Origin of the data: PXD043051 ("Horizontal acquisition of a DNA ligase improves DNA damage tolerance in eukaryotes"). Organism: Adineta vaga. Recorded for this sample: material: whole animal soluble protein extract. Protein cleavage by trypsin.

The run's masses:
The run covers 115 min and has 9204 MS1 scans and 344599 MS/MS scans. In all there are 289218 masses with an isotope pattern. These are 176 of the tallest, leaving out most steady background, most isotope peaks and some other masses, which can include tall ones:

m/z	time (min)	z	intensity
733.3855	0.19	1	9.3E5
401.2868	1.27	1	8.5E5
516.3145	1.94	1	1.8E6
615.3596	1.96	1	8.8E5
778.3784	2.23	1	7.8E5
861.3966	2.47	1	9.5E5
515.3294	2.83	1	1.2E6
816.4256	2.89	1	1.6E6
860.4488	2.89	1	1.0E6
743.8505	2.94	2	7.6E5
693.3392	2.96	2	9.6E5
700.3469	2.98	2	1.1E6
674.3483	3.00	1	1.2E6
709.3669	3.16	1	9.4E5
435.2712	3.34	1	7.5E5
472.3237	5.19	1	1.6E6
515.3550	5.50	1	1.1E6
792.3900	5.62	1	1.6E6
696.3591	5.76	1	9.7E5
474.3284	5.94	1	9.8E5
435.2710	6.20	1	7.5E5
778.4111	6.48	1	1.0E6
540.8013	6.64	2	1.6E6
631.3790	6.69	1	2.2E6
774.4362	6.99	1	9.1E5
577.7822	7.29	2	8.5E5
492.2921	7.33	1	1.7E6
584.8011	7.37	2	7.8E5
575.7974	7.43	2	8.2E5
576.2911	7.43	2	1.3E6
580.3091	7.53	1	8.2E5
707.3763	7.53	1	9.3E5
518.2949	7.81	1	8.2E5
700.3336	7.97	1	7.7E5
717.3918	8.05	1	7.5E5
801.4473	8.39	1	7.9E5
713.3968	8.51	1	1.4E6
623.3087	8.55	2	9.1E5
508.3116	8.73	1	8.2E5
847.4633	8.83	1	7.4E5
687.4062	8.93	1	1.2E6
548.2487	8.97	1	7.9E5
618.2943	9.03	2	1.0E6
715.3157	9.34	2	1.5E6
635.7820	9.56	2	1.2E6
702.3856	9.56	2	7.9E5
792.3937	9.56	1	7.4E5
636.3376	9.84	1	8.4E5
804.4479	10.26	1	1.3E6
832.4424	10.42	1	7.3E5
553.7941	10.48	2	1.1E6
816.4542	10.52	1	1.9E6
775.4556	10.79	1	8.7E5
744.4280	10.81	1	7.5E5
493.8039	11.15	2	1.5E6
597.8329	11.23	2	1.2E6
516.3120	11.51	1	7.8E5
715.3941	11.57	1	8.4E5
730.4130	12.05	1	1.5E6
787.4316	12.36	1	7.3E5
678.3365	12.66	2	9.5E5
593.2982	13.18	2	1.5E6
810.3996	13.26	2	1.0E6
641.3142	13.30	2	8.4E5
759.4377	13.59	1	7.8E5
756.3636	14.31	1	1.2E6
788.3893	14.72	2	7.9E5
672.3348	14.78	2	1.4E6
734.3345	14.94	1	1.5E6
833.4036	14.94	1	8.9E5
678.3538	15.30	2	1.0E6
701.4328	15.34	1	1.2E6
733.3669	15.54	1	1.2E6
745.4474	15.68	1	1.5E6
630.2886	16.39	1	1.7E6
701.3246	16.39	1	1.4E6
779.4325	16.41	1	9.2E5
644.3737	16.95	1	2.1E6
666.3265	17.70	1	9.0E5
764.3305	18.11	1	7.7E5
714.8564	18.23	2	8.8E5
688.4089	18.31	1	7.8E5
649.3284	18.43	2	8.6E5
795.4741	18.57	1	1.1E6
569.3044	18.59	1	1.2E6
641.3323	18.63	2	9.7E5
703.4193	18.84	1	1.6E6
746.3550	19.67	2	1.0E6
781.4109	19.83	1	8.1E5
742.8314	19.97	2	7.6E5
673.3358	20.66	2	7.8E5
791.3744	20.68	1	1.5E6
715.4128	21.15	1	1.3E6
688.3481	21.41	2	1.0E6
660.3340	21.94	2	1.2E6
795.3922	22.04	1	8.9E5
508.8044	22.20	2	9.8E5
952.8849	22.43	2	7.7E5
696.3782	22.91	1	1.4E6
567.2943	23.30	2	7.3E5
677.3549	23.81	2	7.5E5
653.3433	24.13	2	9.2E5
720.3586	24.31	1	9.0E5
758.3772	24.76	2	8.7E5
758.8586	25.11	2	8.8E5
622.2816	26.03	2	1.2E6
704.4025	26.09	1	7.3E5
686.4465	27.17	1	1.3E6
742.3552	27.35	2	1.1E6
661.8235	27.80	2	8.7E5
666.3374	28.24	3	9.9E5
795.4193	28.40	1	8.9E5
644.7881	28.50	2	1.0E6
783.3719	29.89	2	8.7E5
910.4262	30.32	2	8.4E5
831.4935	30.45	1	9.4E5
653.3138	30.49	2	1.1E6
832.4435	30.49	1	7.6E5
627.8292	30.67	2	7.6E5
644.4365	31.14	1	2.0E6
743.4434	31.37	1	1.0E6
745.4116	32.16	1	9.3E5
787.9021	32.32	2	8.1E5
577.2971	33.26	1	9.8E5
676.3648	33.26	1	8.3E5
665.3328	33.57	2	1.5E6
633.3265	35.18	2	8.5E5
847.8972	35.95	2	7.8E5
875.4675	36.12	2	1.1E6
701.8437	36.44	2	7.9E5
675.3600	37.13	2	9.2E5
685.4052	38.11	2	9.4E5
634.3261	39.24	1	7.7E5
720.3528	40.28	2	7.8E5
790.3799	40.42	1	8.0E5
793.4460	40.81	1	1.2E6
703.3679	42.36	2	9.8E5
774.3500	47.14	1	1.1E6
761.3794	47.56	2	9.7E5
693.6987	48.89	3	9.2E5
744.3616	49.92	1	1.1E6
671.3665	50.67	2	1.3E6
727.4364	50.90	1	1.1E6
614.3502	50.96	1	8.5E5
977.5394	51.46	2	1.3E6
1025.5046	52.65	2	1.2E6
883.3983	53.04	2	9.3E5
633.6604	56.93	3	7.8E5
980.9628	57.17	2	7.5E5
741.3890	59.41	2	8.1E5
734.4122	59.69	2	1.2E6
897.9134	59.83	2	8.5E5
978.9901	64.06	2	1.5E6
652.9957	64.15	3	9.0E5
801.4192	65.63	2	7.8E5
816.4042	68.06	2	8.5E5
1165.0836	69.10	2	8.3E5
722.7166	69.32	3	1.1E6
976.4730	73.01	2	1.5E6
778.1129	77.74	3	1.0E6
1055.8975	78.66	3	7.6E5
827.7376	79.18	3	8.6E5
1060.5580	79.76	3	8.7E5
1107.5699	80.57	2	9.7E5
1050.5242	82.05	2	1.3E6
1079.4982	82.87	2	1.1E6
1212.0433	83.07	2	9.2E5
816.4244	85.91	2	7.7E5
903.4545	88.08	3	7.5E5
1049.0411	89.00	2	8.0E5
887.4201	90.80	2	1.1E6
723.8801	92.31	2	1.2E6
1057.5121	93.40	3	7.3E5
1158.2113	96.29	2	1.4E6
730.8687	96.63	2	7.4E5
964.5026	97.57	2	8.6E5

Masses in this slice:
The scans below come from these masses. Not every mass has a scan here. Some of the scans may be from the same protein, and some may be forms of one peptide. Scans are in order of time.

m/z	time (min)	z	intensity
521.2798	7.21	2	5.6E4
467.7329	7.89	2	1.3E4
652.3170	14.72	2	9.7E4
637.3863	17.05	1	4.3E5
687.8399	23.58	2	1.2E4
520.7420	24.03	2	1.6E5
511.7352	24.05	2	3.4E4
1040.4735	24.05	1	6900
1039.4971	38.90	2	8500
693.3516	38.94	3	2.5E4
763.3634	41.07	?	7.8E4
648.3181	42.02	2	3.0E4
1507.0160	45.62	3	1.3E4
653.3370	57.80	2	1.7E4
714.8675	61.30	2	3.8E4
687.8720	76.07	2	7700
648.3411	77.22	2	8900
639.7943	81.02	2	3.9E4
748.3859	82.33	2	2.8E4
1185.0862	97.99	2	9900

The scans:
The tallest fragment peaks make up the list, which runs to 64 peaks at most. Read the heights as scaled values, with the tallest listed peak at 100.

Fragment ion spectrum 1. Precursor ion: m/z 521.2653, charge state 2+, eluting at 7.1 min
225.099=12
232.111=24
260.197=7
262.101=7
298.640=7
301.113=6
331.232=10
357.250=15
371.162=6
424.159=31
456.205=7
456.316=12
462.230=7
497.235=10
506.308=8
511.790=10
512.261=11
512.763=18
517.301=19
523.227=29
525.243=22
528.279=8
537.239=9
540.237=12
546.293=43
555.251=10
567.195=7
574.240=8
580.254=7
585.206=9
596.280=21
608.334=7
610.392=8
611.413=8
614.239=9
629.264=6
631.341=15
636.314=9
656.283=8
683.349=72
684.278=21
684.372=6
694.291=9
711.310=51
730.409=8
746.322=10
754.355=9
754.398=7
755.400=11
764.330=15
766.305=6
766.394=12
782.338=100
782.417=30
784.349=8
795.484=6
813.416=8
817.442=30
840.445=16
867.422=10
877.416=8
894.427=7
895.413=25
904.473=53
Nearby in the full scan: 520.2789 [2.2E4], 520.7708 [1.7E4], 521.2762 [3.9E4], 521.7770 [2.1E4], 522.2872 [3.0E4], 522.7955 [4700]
Match: HSSVNADALK
Reliability: 0.90
Matched peaks: b2 at 225.099; y2 at 260.197; b6²⁺ at 298.640; internal-NAD at 301.113; y3 at 331.232; prec-H2O²⁺ at 512.261; prec-NH3²⁺ at 512.763; y5 at 517.301; b5 at 525.243; b6 at 596.280; y6 at 631.341; b7-NH3 at 694.291; b7 at 711.310; y7 at 730.409; b8-H2O at 764.330; b8 at 782.338; y8 at 817.442; b9-H2O at 877.416; b9 at 895.413; y9 at 904.473

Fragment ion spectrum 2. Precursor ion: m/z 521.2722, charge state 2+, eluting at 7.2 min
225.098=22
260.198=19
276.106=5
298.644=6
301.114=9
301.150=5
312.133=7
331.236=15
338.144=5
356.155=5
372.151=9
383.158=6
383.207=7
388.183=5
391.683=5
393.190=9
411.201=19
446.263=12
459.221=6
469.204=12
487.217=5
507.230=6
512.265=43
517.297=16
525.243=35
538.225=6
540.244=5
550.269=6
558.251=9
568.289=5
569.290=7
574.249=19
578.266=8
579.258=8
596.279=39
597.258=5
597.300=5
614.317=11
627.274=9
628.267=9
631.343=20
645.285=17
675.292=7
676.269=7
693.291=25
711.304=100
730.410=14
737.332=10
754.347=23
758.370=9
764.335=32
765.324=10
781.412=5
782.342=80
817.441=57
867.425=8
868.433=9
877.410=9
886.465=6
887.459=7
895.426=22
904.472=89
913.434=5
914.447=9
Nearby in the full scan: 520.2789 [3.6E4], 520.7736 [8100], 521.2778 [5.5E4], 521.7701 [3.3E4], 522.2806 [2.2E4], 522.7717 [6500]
The same precursor as scan 1 and at about the same time. Shared peaks include scan 1's b9, y2, y3, y5, y6, y7, y8 and y9.
Match: HSSVNADALK
Reliability: 0.99
Matched peaks: b2 at 225.098; y2 at 260.198; b6²⁺ at 298.644; internal-NAD at 301.114; internal-SVN at 301.150; b3 at 312.133; y3 at 331.236; b7²⁺ at 356.155; internal-NADA at 372.151; b8-NH3²⁺ at 383.158; a4 at 383.207; internal-SSVN at 388.183; b4-H2O at 393.190; b4 at 411.201; y4 at 446.263; b5-H2O at 507.230; prec-H2O²⁺ at 512.265; y5 at 517.297; b5 at 525.243; b6-H2O at 578.266; b6-NH3 at 579.258; b6 at 596.279; y6-NH3 at 614.317; y6 at 631.343; b7-H2O at 693.291; b7 at 711.304; y7 at 730.410; a8 at 754.347; b8-H2O at 764.335; b8-NH3 at 765.324; b8 at 782.342; y8 at 817.441; b9-H2O at 877.410; y9-H2O at 886.465; y9-NH3 at 887.459; b9 at 895.426; y9 at 904.472

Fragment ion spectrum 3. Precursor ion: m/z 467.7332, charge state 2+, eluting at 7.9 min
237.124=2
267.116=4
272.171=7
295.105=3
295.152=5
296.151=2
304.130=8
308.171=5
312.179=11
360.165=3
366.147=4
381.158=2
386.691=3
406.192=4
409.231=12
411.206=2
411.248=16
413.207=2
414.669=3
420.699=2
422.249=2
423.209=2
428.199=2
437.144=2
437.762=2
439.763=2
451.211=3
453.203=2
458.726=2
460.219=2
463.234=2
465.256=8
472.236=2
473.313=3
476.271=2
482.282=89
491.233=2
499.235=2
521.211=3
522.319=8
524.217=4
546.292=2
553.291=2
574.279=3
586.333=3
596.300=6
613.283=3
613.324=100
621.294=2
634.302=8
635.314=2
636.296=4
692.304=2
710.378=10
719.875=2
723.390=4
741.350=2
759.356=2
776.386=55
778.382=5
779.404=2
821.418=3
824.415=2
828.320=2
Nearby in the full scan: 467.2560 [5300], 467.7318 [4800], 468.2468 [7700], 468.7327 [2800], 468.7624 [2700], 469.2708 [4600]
Match: GTYMAVHR
Reliability: 0.95
Matched peaks: y2-NH3 at 295.152; b3-H2O at 304.130; internal-AVH at 308.171; y2 at 312.179; internal-YMA at 366.147; y3 at 411.248; prec-H2O²⁺ at 458.726; y4-NH3 at 465.256; y4 at 482.282; b5 at 524.217; y5-NH3 at 596.300; y5 at 613.324; y6-NH3 at 759.356; y6 at 776.386

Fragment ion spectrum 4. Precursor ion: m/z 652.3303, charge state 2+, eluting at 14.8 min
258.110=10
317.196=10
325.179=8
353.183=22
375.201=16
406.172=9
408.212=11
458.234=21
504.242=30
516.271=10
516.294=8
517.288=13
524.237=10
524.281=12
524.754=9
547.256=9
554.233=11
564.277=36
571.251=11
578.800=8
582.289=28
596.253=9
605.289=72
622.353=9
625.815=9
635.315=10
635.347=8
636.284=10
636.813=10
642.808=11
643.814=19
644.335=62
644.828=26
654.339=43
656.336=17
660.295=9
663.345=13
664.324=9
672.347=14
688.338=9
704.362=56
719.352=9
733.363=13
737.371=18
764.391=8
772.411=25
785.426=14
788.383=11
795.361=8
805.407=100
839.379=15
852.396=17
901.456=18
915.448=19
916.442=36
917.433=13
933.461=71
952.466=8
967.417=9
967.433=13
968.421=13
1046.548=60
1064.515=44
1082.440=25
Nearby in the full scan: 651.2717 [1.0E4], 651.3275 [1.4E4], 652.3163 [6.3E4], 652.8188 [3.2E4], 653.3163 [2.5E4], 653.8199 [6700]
Match: no confident match

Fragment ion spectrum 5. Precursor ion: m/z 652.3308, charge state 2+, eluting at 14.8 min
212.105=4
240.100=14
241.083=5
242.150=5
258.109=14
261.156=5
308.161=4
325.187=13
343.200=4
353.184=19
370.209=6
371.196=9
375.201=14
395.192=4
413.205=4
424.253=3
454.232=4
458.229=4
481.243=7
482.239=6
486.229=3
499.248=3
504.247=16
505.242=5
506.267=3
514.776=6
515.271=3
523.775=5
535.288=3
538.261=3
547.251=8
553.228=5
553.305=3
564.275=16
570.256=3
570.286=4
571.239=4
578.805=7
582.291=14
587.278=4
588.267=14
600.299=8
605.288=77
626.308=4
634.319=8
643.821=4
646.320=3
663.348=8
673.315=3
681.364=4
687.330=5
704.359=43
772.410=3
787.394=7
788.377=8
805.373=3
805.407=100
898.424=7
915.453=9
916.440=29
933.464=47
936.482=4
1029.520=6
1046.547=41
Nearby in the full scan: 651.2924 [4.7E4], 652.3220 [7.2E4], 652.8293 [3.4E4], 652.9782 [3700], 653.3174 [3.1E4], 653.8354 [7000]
Match: unknown

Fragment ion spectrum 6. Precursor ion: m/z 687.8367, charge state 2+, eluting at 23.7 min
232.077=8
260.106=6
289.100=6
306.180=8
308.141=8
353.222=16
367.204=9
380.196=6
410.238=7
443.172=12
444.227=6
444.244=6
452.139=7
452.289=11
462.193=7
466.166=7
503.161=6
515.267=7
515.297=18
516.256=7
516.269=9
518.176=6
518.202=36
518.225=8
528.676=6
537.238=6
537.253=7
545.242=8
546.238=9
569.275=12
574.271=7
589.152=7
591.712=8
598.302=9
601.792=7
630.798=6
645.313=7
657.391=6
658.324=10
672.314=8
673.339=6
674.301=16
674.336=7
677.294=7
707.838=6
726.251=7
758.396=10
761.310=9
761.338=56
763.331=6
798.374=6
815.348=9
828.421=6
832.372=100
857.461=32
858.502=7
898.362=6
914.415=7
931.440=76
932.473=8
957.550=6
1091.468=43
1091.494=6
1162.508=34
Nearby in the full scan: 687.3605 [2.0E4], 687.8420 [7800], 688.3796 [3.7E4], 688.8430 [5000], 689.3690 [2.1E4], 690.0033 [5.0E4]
Match: VLAC(cam)VASRPGQC(cam)G
Reliability: 0.99
Matched peaks: internal-AC(cam) at 232.077; internal-C(cam)V at 260.106; internal-PGQC(cam) at 443.172; b4 at 444.227; y5 at 518.202; y10-H2O²⁺ at 537.238; y10²⁺ at 546.238; y6 at 674.301; y7 at 761.338; y8-NH3 at 815.348; y8 at 832.372; b8 at 857.461; y9-NH3 at 914.415; y9 at 931.440; y10 at 1091.468; y11 at 1162.508

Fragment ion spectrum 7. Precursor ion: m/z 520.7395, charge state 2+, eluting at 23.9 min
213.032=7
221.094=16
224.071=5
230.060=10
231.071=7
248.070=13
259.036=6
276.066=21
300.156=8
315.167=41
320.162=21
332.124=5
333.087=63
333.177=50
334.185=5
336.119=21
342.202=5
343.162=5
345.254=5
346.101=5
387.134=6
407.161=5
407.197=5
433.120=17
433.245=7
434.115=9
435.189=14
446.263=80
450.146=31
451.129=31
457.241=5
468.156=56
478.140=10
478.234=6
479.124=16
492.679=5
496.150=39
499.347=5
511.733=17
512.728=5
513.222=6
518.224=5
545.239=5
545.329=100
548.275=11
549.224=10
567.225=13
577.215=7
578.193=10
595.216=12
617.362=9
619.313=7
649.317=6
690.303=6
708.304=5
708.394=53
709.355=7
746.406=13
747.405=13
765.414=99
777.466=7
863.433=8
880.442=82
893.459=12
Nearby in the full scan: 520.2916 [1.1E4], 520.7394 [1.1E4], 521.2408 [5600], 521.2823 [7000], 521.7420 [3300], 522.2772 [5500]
Match: C(cam)DGYVLEGK
Reliability: 0.99
Matched peaks: internal-GY at 221.094; a2 at 248.070; b2 at 276.066; internal-LEG at 300.156; y3-H2O at 315.167; internal-GYV at 320.162; b3 at 333.087; y3 at 333.177; internal-DGY at 336.119; internal-VLE at 342.202; internal-GYVL at 433.245; internal-DGYV at 435.189; y4 at 446.263; a4 at 468.156; b4-H2O at 478.140; b4 at 496.150; prec-H2O²⁺ at 511.733; y5 at 545.329; a5 at 567.225; b5 at 595.216; b6 at 708.304; y6 at 708.394; y7-H2O at 747.405; y7 at 765.414; y8 at 880.442

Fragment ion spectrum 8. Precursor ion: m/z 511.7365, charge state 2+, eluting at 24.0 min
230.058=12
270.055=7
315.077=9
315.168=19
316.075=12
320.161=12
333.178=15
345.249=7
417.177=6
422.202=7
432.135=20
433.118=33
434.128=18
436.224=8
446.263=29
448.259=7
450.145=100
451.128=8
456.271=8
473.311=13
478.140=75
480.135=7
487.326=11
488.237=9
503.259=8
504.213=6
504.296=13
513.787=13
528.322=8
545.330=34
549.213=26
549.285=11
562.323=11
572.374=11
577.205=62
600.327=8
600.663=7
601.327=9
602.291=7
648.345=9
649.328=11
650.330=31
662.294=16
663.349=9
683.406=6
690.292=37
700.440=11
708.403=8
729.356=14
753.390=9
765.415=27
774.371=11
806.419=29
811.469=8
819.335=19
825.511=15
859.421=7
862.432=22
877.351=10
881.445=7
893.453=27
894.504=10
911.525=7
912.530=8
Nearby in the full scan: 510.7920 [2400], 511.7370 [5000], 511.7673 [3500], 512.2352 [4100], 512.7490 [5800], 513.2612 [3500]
Relative to scan 7, the neutral mass is about 18.01 Da lighter. Recurring here: scan 7's y3, y4, y5, y6 and y7. Shifted by that mass: that scan's b3 to 315.077, b4 to 478.140, b5 to 577.205, b6 to 690.292, y8 to 862.432.
Match: C(cam)D(-h2o)GYVLEGK
Reliability: 0.90
Matched peaks: a2 at 230.058; b3 at 315.077; y3-H2O at 315.168; internal-GYV at 320.161; y3 at 333.178; internal-D(-h2o)GYV at 417.177; y4 at 446.263; a4 at 450.145; b4 at 478.140; y5 at 545.330; a5 at 549.213; b5 at 577.205; a6 at 662.294; b6 at 690.292; y6 at 708.403; y7 at 765.415; b7 at 819.335; y8 at 862.432

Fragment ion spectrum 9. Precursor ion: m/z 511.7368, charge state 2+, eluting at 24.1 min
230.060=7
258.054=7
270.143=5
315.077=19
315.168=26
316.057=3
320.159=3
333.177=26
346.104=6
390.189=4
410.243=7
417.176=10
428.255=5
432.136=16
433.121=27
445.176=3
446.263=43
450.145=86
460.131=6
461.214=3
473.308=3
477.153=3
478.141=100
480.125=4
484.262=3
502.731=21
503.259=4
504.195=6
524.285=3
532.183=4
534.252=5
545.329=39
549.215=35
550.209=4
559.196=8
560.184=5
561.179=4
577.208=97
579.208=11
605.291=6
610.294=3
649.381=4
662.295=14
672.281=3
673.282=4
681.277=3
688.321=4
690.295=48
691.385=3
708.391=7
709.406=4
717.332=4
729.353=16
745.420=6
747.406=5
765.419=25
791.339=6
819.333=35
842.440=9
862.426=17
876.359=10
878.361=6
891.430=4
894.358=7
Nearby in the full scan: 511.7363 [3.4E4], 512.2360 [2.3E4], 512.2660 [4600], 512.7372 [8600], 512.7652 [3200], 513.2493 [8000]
The same precursor as scan 8 and at about the same time. The peaks in common include that scan's b6, b7, y3, y4, y5, y6, y7 and y8.
Match: C(cam)D(-h2o)GYVLEGK
Reliability: 0.90
Matched peaks: a2 at 230.060; b2 at 258.054; b3 at 315.077; y3-H2O at 315.168; internal-GYV at 320.159; y3 at 333.177; internal-D(-h2o)GYV at 417.176; y4-H2O at 428.255; y4 at 446.263; a4 at 450.145; b4-H2O at 460.131; b4 at 478.141; prec-H2O²⁺ at 502.731; y5 at 545.329; a5 at 549.215; b5-H2O at 559.196; b5 at 577.208; a6 at 662.295; b6-H2O at 672.281; b6 at 690.295; y6 at 708.391; y7-H2O at 747.406; y7 at 765.419; a7 at 791.339; b7 at 819.333; y8 at 862.426; b8 at 876.359

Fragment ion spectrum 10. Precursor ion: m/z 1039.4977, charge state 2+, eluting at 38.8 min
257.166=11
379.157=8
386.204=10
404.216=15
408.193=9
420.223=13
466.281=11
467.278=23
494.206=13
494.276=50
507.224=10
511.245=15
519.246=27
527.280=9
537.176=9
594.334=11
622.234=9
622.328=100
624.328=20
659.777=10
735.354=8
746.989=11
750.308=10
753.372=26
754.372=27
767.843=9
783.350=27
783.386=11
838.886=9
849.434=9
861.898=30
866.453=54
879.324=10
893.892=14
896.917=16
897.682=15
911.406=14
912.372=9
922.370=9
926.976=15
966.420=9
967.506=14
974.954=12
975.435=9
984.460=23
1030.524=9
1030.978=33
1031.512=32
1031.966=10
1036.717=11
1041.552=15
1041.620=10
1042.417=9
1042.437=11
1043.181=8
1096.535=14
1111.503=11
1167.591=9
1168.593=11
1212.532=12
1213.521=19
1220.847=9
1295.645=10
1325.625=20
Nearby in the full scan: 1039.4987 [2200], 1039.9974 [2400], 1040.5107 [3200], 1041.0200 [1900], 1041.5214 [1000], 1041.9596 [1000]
Match: ITAAHQMLTEAQTYDEQK
Reliability: 0.99
Matched peaks: y3-H2O at 386.204; y3 at 404.216; a5 at 466.281; b5 at 494.276; y4 at 519.246; a6 at 594.334; b6 at 622.328; b7-H2O at 735.354; b7 at 753.372; y6 at 783.350; b8-NH3 at 849.434; b8 at 866.453; b16-NH3²⁺ at 893.892; y15²⁺ at 896.917; y7 at 911.406; b9 at 967.506; prec-NH3²⁺ at 1030.978; b10 at 1096.535; y9 at 1111.503; b11 at 1167.591; b11 M+1 at 1168.593; y10 at 1212.532; b12 at 1295.645; y11 at 1325.625

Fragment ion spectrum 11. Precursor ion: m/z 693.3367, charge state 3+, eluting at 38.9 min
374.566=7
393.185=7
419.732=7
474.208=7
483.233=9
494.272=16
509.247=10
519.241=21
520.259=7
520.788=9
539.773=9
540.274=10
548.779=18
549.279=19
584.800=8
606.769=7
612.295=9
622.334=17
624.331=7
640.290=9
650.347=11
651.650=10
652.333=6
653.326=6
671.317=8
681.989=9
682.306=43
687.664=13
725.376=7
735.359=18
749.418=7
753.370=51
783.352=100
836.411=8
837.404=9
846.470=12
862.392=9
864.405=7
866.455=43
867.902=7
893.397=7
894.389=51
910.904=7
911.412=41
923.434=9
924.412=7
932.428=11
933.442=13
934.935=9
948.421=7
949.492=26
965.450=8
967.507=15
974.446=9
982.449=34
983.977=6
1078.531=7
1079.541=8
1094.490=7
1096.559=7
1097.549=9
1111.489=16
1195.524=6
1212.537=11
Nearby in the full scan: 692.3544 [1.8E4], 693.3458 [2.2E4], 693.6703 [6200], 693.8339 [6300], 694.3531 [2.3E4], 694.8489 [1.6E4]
Same neutral mass as scan 10, in a different charge state and at about the same time. Recurring here: scan 10's b7, b8, b9, y4, y6, y7, y9 and y10.
Match: ITAAHQMLTEAQTYDEQK
Reliability: 0.99
Matched peaks: b5 at 494.272; y4 at 519.241; b10-H2O²⁺ at 539.773; b10-H2O²⁺ M+1 at 540.274; b10²⁺ at 548.779; b10²⁺ M+1 at 549.279; y10²⁺ at 606.769; b6 at 622.334; y5 at 682.306; prec-NH3³⁺ at 687.664; a7 at 725.376; b7-H2O at 735.359; b7 at 753.370; y6 at 783.352; b8 at 866.455; y7-H2O at 893.397; y7-NH3 at 894.389; y7 at 911.412; y16-H2O²⁺ at 923.434; y16²⁺ at 932.428; b9-H2O at 949.492; b9 at 967.507; y17-NH3²⁺ at 974.446; y8 at 982.449; b10-H2O at 1078.531; b10-H2O M+1 at 1079.541; y9 at 1111.489; y10 at 1212.537

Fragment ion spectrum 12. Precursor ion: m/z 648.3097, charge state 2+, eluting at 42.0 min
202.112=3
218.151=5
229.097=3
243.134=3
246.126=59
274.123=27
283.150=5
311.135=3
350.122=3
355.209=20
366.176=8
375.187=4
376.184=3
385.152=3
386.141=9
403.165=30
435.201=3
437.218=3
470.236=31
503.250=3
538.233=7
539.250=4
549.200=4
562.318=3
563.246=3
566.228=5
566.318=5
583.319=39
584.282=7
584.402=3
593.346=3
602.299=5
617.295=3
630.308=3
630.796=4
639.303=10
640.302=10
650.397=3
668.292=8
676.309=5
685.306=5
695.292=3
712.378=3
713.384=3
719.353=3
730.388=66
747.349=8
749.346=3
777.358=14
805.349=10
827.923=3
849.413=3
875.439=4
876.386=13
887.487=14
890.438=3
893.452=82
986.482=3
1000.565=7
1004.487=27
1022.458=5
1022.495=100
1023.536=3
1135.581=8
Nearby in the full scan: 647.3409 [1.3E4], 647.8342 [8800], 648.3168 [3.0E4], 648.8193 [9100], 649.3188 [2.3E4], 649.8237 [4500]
Match: C(cam)IEYFLDHAK
Reliability: 0.70
Alternatives: C(cam)IEYFIDHAK (confidence 0.30)
The sequence fits with Ile and with Leu.
Matched peaks for the first candidate: y2 at 218.151; internal-IE at 243.134; a2 at 246.126; b2 at 274.123; y3 at 355.209; internal-LDH at 366.176; internal-FLD at 376.184; b3-H2O at 385.152; b3 at 403.165; internal-LDHA at 437.218; y4 at 470.236; a4 at 538.233; internal-YFLD at 539.250; b4 at 566.228; y5 at 583.319; prec-H2O²⁺ at 639.303; b5-H2O at 695.292; y6-H2O at 712.378; y6 at 730.388; y7-H2O at 875.439; y7 at 893.452; y8-H2O at 1004.487; y8 at 1022.495; y9 at 1135.581

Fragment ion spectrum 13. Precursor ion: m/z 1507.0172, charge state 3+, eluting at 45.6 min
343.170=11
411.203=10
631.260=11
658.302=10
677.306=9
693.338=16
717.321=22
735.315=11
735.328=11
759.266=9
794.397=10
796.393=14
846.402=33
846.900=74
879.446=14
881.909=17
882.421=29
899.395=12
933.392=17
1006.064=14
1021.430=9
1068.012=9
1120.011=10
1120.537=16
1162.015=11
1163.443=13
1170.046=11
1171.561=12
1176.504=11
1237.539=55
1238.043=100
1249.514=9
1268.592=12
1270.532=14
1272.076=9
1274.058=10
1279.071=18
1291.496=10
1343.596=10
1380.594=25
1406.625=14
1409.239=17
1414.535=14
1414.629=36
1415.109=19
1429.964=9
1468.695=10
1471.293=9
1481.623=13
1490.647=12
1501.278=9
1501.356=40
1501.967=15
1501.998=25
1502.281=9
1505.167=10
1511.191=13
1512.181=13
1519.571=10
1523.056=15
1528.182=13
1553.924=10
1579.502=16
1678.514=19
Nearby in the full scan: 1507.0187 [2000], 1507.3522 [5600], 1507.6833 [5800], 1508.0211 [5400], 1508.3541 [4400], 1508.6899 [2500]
Match: not identified

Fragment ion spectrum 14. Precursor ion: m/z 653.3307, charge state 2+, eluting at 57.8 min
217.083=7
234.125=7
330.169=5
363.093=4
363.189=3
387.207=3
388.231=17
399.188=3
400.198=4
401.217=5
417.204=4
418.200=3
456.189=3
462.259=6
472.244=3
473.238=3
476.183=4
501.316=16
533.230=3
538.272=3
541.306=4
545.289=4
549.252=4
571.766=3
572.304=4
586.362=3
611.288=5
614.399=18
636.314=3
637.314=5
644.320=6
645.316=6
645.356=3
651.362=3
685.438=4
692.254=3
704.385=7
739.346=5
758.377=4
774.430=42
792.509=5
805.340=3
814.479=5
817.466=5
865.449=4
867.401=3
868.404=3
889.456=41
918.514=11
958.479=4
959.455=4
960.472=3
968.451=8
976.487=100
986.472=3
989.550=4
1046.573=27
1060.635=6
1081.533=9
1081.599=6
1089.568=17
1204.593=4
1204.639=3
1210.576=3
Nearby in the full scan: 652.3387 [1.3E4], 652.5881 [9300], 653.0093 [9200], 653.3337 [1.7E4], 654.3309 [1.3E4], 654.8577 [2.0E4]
Match: TDISDC(cam)LLNVR
Reliability: 0.99
Matched peaks: b2 at 217.083; b3 at 330.169; internal-C(cam)LL at 387.207; y3 at 388.231; b4-H2O at 399.188; b4 at 417.204; internal-ISDC(cam) at 476.183; y4 at 501.316; y9²⁺ at 545.289; y5 at 614.399; prec-H2O²⁺ at 644.320; b6 at 692.254; y6 at 774.430; b7 at 805.340; y7 at 889.456; y8-H2O at 958.479; y8-NH3 at 959.455; y8 at 976.487; y9 at 1089.568; y10 at 1204.593

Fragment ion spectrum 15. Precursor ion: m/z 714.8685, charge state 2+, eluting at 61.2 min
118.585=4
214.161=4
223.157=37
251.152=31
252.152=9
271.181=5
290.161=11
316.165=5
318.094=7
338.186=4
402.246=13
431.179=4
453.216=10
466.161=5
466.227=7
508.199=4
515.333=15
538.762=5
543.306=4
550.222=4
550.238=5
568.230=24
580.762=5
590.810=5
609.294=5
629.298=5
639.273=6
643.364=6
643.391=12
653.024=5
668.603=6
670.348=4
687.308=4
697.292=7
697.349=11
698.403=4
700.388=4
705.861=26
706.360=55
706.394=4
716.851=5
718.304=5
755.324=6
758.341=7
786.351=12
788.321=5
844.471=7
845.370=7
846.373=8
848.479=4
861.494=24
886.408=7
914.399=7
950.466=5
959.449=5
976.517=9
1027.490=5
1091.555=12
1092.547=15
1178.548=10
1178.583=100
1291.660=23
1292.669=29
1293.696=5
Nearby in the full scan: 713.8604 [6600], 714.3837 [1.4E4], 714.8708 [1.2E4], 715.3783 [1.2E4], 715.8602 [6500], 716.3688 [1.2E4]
Match: HLSDDFAQLLNR
Reliability: 0.99
Matched peaks: a2 at 223.157; b2 at 251.152; internal-SDD at 318.094; b3 at 338.186; y3 at 402.246; internal-LSDD at 431.179; b4 at 453.216; y4 at 515.333; b5-H2O at 550.222; b5 at 568.230; y5 at 643.391; b6-H2O at 697.292; prec-H2O²⁺ at 705.861; prec-NH3²⁺ at 706.360; b7 at 786.351; y7-NH3 at 844.471; y7 at 861.494; a8 at 886.408; b8 at 914.399; y8 at 976.517; b9 at 1027.490; y9 at 1091.555; y10 at 1178.583; y11 at 1291.660; y11 M+1 at 1292.669

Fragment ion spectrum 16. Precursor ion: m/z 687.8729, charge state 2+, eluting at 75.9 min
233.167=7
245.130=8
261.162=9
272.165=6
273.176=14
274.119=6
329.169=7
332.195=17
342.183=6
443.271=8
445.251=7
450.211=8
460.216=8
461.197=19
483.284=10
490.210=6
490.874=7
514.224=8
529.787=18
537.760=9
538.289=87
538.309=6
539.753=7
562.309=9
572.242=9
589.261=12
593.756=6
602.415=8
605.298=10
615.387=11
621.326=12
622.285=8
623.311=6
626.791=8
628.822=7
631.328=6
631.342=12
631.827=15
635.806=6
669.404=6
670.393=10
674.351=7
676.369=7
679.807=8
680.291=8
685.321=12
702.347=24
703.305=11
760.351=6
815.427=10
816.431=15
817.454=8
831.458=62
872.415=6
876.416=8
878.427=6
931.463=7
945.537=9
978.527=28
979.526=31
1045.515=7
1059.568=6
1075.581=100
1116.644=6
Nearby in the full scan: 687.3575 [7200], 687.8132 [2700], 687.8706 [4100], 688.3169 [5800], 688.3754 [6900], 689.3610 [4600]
Match: LWPFSEQILNK
Reliability: 0.98
Matched peaks: y9-NH3²⁺ at 529.787; y9²⁺ at 538.289; internal-PFSEQ at 589.261; y5 at 615.387; b5 at 631.328; internal-PFSEQI at 702.347; y7 at 831.458; y8 at 978.527; y8 M+1 at 979.526; y9 at 1075.581

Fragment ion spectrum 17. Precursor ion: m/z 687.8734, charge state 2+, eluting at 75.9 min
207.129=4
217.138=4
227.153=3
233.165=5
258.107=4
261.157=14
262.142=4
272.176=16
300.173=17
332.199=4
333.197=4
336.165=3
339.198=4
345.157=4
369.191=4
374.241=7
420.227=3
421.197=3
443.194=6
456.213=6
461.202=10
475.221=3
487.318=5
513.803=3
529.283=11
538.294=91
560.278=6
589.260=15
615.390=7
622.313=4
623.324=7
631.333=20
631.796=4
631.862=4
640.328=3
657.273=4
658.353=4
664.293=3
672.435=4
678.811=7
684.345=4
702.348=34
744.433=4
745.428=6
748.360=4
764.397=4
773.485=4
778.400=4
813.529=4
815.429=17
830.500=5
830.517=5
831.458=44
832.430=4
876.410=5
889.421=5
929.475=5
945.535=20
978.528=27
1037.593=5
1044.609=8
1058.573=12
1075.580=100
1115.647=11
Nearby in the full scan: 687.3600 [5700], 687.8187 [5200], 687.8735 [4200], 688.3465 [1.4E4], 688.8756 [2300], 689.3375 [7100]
The same precursor as scan 16 and at about the same time. The peaks in common include scan 16's b5, y5, y7, y8, y9 and y9²⁺.
Match: LWPFSEQILNK
Reliability: 0.99
Matched peaks: y2 at 261.157; a2 at 272.176; b2 at 300.173; y3 at 374.241; internal-PFSE at 461.202; y4 at 487.318; y9-H2O²⁺ at 529.283; y9²⁺ at 538.294; internal-PFSEQ at 589.260; y5 at 615.390; b5 at 631.333; internal-PFSEQI at 702.348; y6 at 744.433; y7 at 831.458; y8 at 978.528; y9 at 1075.580
Further peaks fit a co-eluting peptide: IFAVDGTALTVLR (2+, m/z 688.40): b3 at 332.199; y8 at 830.517; y9 at 945.535; y10 at 1044.609; y11 at 1115.647

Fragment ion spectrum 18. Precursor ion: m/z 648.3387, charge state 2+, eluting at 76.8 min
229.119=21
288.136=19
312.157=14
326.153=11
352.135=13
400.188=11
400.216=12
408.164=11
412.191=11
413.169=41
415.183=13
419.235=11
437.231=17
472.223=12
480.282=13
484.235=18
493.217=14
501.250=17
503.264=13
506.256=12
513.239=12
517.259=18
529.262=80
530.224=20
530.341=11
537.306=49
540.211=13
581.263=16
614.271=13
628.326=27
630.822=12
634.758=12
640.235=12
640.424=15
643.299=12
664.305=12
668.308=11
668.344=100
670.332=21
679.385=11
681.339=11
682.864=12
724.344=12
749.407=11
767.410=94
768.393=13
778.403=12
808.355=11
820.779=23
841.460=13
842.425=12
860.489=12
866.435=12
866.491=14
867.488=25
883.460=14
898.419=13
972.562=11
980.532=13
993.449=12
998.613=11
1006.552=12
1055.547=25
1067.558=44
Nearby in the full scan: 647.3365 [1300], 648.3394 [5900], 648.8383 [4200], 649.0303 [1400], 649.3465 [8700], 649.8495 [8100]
Match: DISNVVMGYIGK
Reliability: 0.99
Matched peaks: b2 at 229.119; internal-VMG at 288.136; internal-MGY at 352.135; b4-NH3 at 413.169; y4 at 480.282; b5 at 529.262; y5 at 537.306; b6 at 628.326; y6 at 668.344; y7 at 767.410; y8 at 866.491; y9 at 980.532; y10 at 1067.558

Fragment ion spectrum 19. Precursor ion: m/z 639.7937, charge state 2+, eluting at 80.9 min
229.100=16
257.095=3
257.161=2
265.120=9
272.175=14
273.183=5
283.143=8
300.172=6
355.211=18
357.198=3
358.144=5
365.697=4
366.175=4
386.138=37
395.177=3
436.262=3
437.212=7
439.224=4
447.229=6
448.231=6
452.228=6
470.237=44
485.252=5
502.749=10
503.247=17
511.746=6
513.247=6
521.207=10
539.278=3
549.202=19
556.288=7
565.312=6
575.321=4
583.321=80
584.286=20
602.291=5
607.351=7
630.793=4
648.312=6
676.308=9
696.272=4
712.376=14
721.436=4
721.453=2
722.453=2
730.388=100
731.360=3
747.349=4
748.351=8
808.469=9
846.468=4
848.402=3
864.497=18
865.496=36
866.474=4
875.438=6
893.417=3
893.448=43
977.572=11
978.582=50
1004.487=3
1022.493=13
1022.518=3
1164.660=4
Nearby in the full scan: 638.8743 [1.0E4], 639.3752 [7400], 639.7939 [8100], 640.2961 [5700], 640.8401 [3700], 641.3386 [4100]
Match: C(pyrocam)IEYFLDHAK
Reliability: 0.70
Matched peaks: a2 at 229.100; b2 at 257.095; y3 at 355.211; a3 at 358.144; y6²⁺ at 365.697; internal-LDH at 366.175; b3 at 386.138; internal-LDHA at 437.212; y7²⁺ at 447.229; y4-H2O at 452.228; y4 at 470.237; y8-H2O²⁺ at 502.749; y8²⁺ at 511.746; internal-FLDH at 513.247; a4 at 521.207; b4 at 549.202; y5-H2O at 565.312; y5 at 583.321; prec-H2O²⁺ at 630.793; b5 at 696.272; y6-H2O at 712.376; y6 at 730.388; y7-H2O at 875.438; y7 at 893.448; y8-H2O at 1004.487; y8 at 1022.493

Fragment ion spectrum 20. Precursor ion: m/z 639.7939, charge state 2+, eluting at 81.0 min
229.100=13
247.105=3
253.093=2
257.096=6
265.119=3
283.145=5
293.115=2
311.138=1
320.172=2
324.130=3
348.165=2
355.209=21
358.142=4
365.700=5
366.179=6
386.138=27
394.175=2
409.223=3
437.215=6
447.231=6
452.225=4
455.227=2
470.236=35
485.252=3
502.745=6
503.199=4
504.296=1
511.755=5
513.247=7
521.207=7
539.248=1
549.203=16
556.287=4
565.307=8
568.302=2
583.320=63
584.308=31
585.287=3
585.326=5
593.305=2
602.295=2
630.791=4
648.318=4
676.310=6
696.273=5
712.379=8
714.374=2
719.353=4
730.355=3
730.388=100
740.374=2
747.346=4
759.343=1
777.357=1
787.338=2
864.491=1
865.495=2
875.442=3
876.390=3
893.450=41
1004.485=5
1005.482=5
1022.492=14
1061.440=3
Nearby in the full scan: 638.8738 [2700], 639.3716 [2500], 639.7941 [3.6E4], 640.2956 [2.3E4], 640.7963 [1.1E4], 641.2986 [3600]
Match: C(pyrocam)IEYFLDHAK
Reliability: 0.85
Matched peaks: a2 at 229.100; internal-DH at 253.093; b2 at 257.096; internal-EY-CO at 265.119; internal-YF-CO at 283.145; internal-EY at 293.115; internal-YF at 311.138; internal-DHA at 324.130; y3 at 355.209; a3 at 358.142; y6²⁺ at 365.700; internal-LDH at 366.179; b3 at 386.138; internal-LDHA at 437.215; y7²⁺ at 447.231; y4-H2O at 452.225; y4 at 470.236; y8-H2O²⁺ at 502.745; y8²⁺ at 511.755; internal-FLDH at 513.247; a4 at 521.207; internal-YFLD at 539.248; b4 at 549.203; y5-H2O at 565.307; y9²⁺ at 568.302; y5 at 583.320; prec-H2O²⁺ at 630.791; b5 at 696.273; y6-H2O at 712.379; y6 at 730.388; y7-H2O at 875.442; y7 at 893.450; y8-H2O at 1004.485; y8-NH3 at 1005.482; y8 at 1022.492; b8 at 1061.440

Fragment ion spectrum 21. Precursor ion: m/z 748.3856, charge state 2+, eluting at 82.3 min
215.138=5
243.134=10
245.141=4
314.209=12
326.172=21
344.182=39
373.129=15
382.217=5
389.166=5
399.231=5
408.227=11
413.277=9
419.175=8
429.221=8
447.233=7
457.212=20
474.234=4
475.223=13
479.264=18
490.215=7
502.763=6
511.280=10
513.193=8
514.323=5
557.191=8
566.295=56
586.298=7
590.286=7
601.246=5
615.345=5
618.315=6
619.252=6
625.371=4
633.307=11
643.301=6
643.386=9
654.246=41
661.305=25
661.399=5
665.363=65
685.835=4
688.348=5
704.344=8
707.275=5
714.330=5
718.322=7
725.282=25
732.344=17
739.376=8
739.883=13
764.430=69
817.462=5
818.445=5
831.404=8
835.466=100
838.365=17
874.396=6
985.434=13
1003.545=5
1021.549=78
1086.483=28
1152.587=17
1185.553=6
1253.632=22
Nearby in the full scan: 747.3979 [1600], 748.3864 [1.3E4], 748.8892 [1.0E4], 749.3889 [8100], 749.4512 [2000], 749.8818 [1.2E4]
Match: IETMWAVVSAFNK
Reliability: 0.99
Matched peaks: a2 at 215.138; b2 at 243.134; b3-H2O at 326.172; b3 at 344.182; internal-MWA at 389.166; y3 at 408.227; internal-TMW at 419.175; b4-H2O at 457.212; b4 at 475.223; y4 at 479.264; internal-TMWA at 490.215; y9-NH3²⁺ at 502.763; y9²⁺ at 511.280; y5 at 566.295; y11-H2O²⁺ at 618.315; a5 at 633.307; b5-H2O at 643.301; b5 at 661.305; y6 at 665.363; a6 at 704.344; b6-H2O at 714.330; b6 at 732.344; prec-H2O²⁺ at 739.376; prec-NH3²⁺ at 739.883; y7 at 764.430; y8-H2O at 817.462; y8-NH3 at 818.445; b7 at 831.404; y8 at 835.466; y9-H2O at 1003.545; y9 at 1021.549; y10 at 1152.587; y11 at 1253.632

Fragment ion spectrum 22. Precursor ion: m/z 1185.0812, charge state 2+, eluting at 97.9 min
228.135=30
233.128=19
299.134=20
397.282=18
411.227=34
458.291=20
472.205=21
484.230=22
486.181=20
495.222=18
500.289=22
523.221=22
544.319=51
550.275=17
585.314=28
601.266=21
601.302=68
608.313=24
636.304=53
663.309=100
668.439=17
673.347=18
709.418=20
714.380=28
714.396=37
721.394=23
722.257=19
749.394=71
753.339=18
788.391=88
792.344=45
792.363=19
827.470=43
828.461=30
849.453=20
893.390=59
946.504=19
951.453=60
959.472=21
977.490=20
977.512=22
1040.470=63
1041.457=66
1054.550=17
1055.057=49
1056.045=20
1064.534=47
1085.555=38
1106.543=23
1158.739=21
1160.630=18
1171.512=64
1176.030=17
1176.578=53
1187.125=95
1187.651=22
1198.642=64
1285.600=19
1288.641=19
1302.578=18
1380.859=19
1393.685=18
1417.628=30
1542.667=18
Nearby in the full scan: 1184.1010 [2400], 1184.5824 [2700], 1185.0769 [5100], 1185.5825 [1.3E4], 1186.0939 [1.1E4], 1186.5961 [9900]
Match: IC(cam)VDLLLEELMFTEGTDQSR
Reliability: 0.90
Matched peaks: b5 at 601.302; y6 at 663.309; b6 at 714.380; y7 at 792.344; b7 at 827.470; y8 at 893.390; y9 at 1040.470; b9 at 1085.555; y10 at 1171.512; prec-NH3²⁺ at 1176.578; b10 at 1198.642; y13 at 1542.667
Further peaks fit a co-eluting peptide: DFPYLLVEESIIYDEQLQR (2+, m/z 1185.60): b4 at 523.221; y4 at 544.319; b5 at 636.304; y6 at 788.391; y7 at 951.453; y8 at 1064.534; b9 at 1106.543

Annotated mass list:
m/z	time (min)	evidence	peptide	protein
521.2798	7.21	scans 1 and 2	HSSVNADALK	Proteasome assembly chaperone 1 (A0A815GK12)
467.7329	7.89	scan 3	GTYMAVHR	BTB domain-containing protein (A0A814GBW7)
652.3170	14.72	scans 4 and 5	unknown	-
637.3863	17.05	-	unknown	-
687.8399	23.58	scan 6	VLAC(cam)VASRPGQC(cam)G	40S ribosomal protein S8 (A0A815FG25)
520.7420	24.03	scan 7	C(cam)DGYVLEGK	40S ribosomal protein S8 (A0A815FG25)
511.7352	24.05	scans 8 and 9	C(cam)D(-h2o)GYVLEGK	40S ribosomal protein S8 (A0A815FG25)
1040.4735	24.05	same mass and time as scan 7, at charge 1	C(cam)DGYVLEGK	40S ribosomal protein S8 (A0A815FG25)
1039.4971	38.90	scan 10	ITAAHQMLTEAQTYDEQK	MIT domain-containing protein (A0A814ID60)
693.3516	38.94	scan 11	ITAAHQMLTEAQTYDEQK	MIT domain-containing protein (A0A814ID60)
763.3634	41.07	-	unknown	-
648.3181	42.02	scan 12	C(cam)IEYFLDHAK (I or L uncertain)	BTB domain-containing protein (A0A814GBW7)
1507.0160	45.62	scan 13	unknown	-
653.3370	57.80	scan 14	TDISDC(cam)LLNVR	BTB domain-containing protein (A0A814GBW7)
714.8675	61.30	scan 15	HLSDDFAQLLNR	BTB domain-containing protein (A0A814GBW7)
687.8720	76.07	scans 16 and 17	LWPFSEQILNK	Proteasome assembly chaperone 1 (A0A815GK12)
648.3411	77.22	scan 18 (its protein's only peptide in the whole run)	DISNVVMGYIGK	Uncharacterized protein (A0A816ARA8) (rests on one peptide)
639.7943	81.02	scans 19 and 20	C(pyrocam)IEYFLDHAK	BTB domain-containing protein (A0A814GBW7)
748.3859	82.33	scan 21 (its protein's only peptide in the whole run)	IETMWAVVSAFNK	Uncharacterized protein (A0A819CFH9) (rests on one peptide)
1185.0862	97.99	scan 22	IC(cam)VDLLLEELMFTEGTDQSR	MIT domain-containing protein (A0A814ID60)

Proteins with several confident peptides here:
- Scans 1, 2, 16 and 17: 2 peptides of Proteasome assembly chaperone 1 (XAT740_LOCUS30898, A0A815GK12, Adineta ricciae). These scans cover residues 134-144 and 236-245 of its 285 residues.
- Scans 3, 12, 14, 15 and 20: 4 peptides of BTB domain-containing protein (EDS130_LOCUS14495, A0A814GBW7, Adineta ricciae). These scans cover residues 78-108 and 228-237 of its 282 residues. Scan 19 may belong here too.
- Scans 6, 7, 8 and 9: 2 peptides of 40S ribosomal protein S8 (EDS130_LOCUS31768, A0A815FG25, Adineta ricciae). These scans cover residues 171-183 and 185-193 of its 208 residues.
- Scans 10, 11 and 22: 2 peptides of MIT domain-containing protein (XAT740_LOCUS14246, A0A814ID60, Adineta ricciae). These scans cover residues 82-99 and 110-129 of its 181 residues.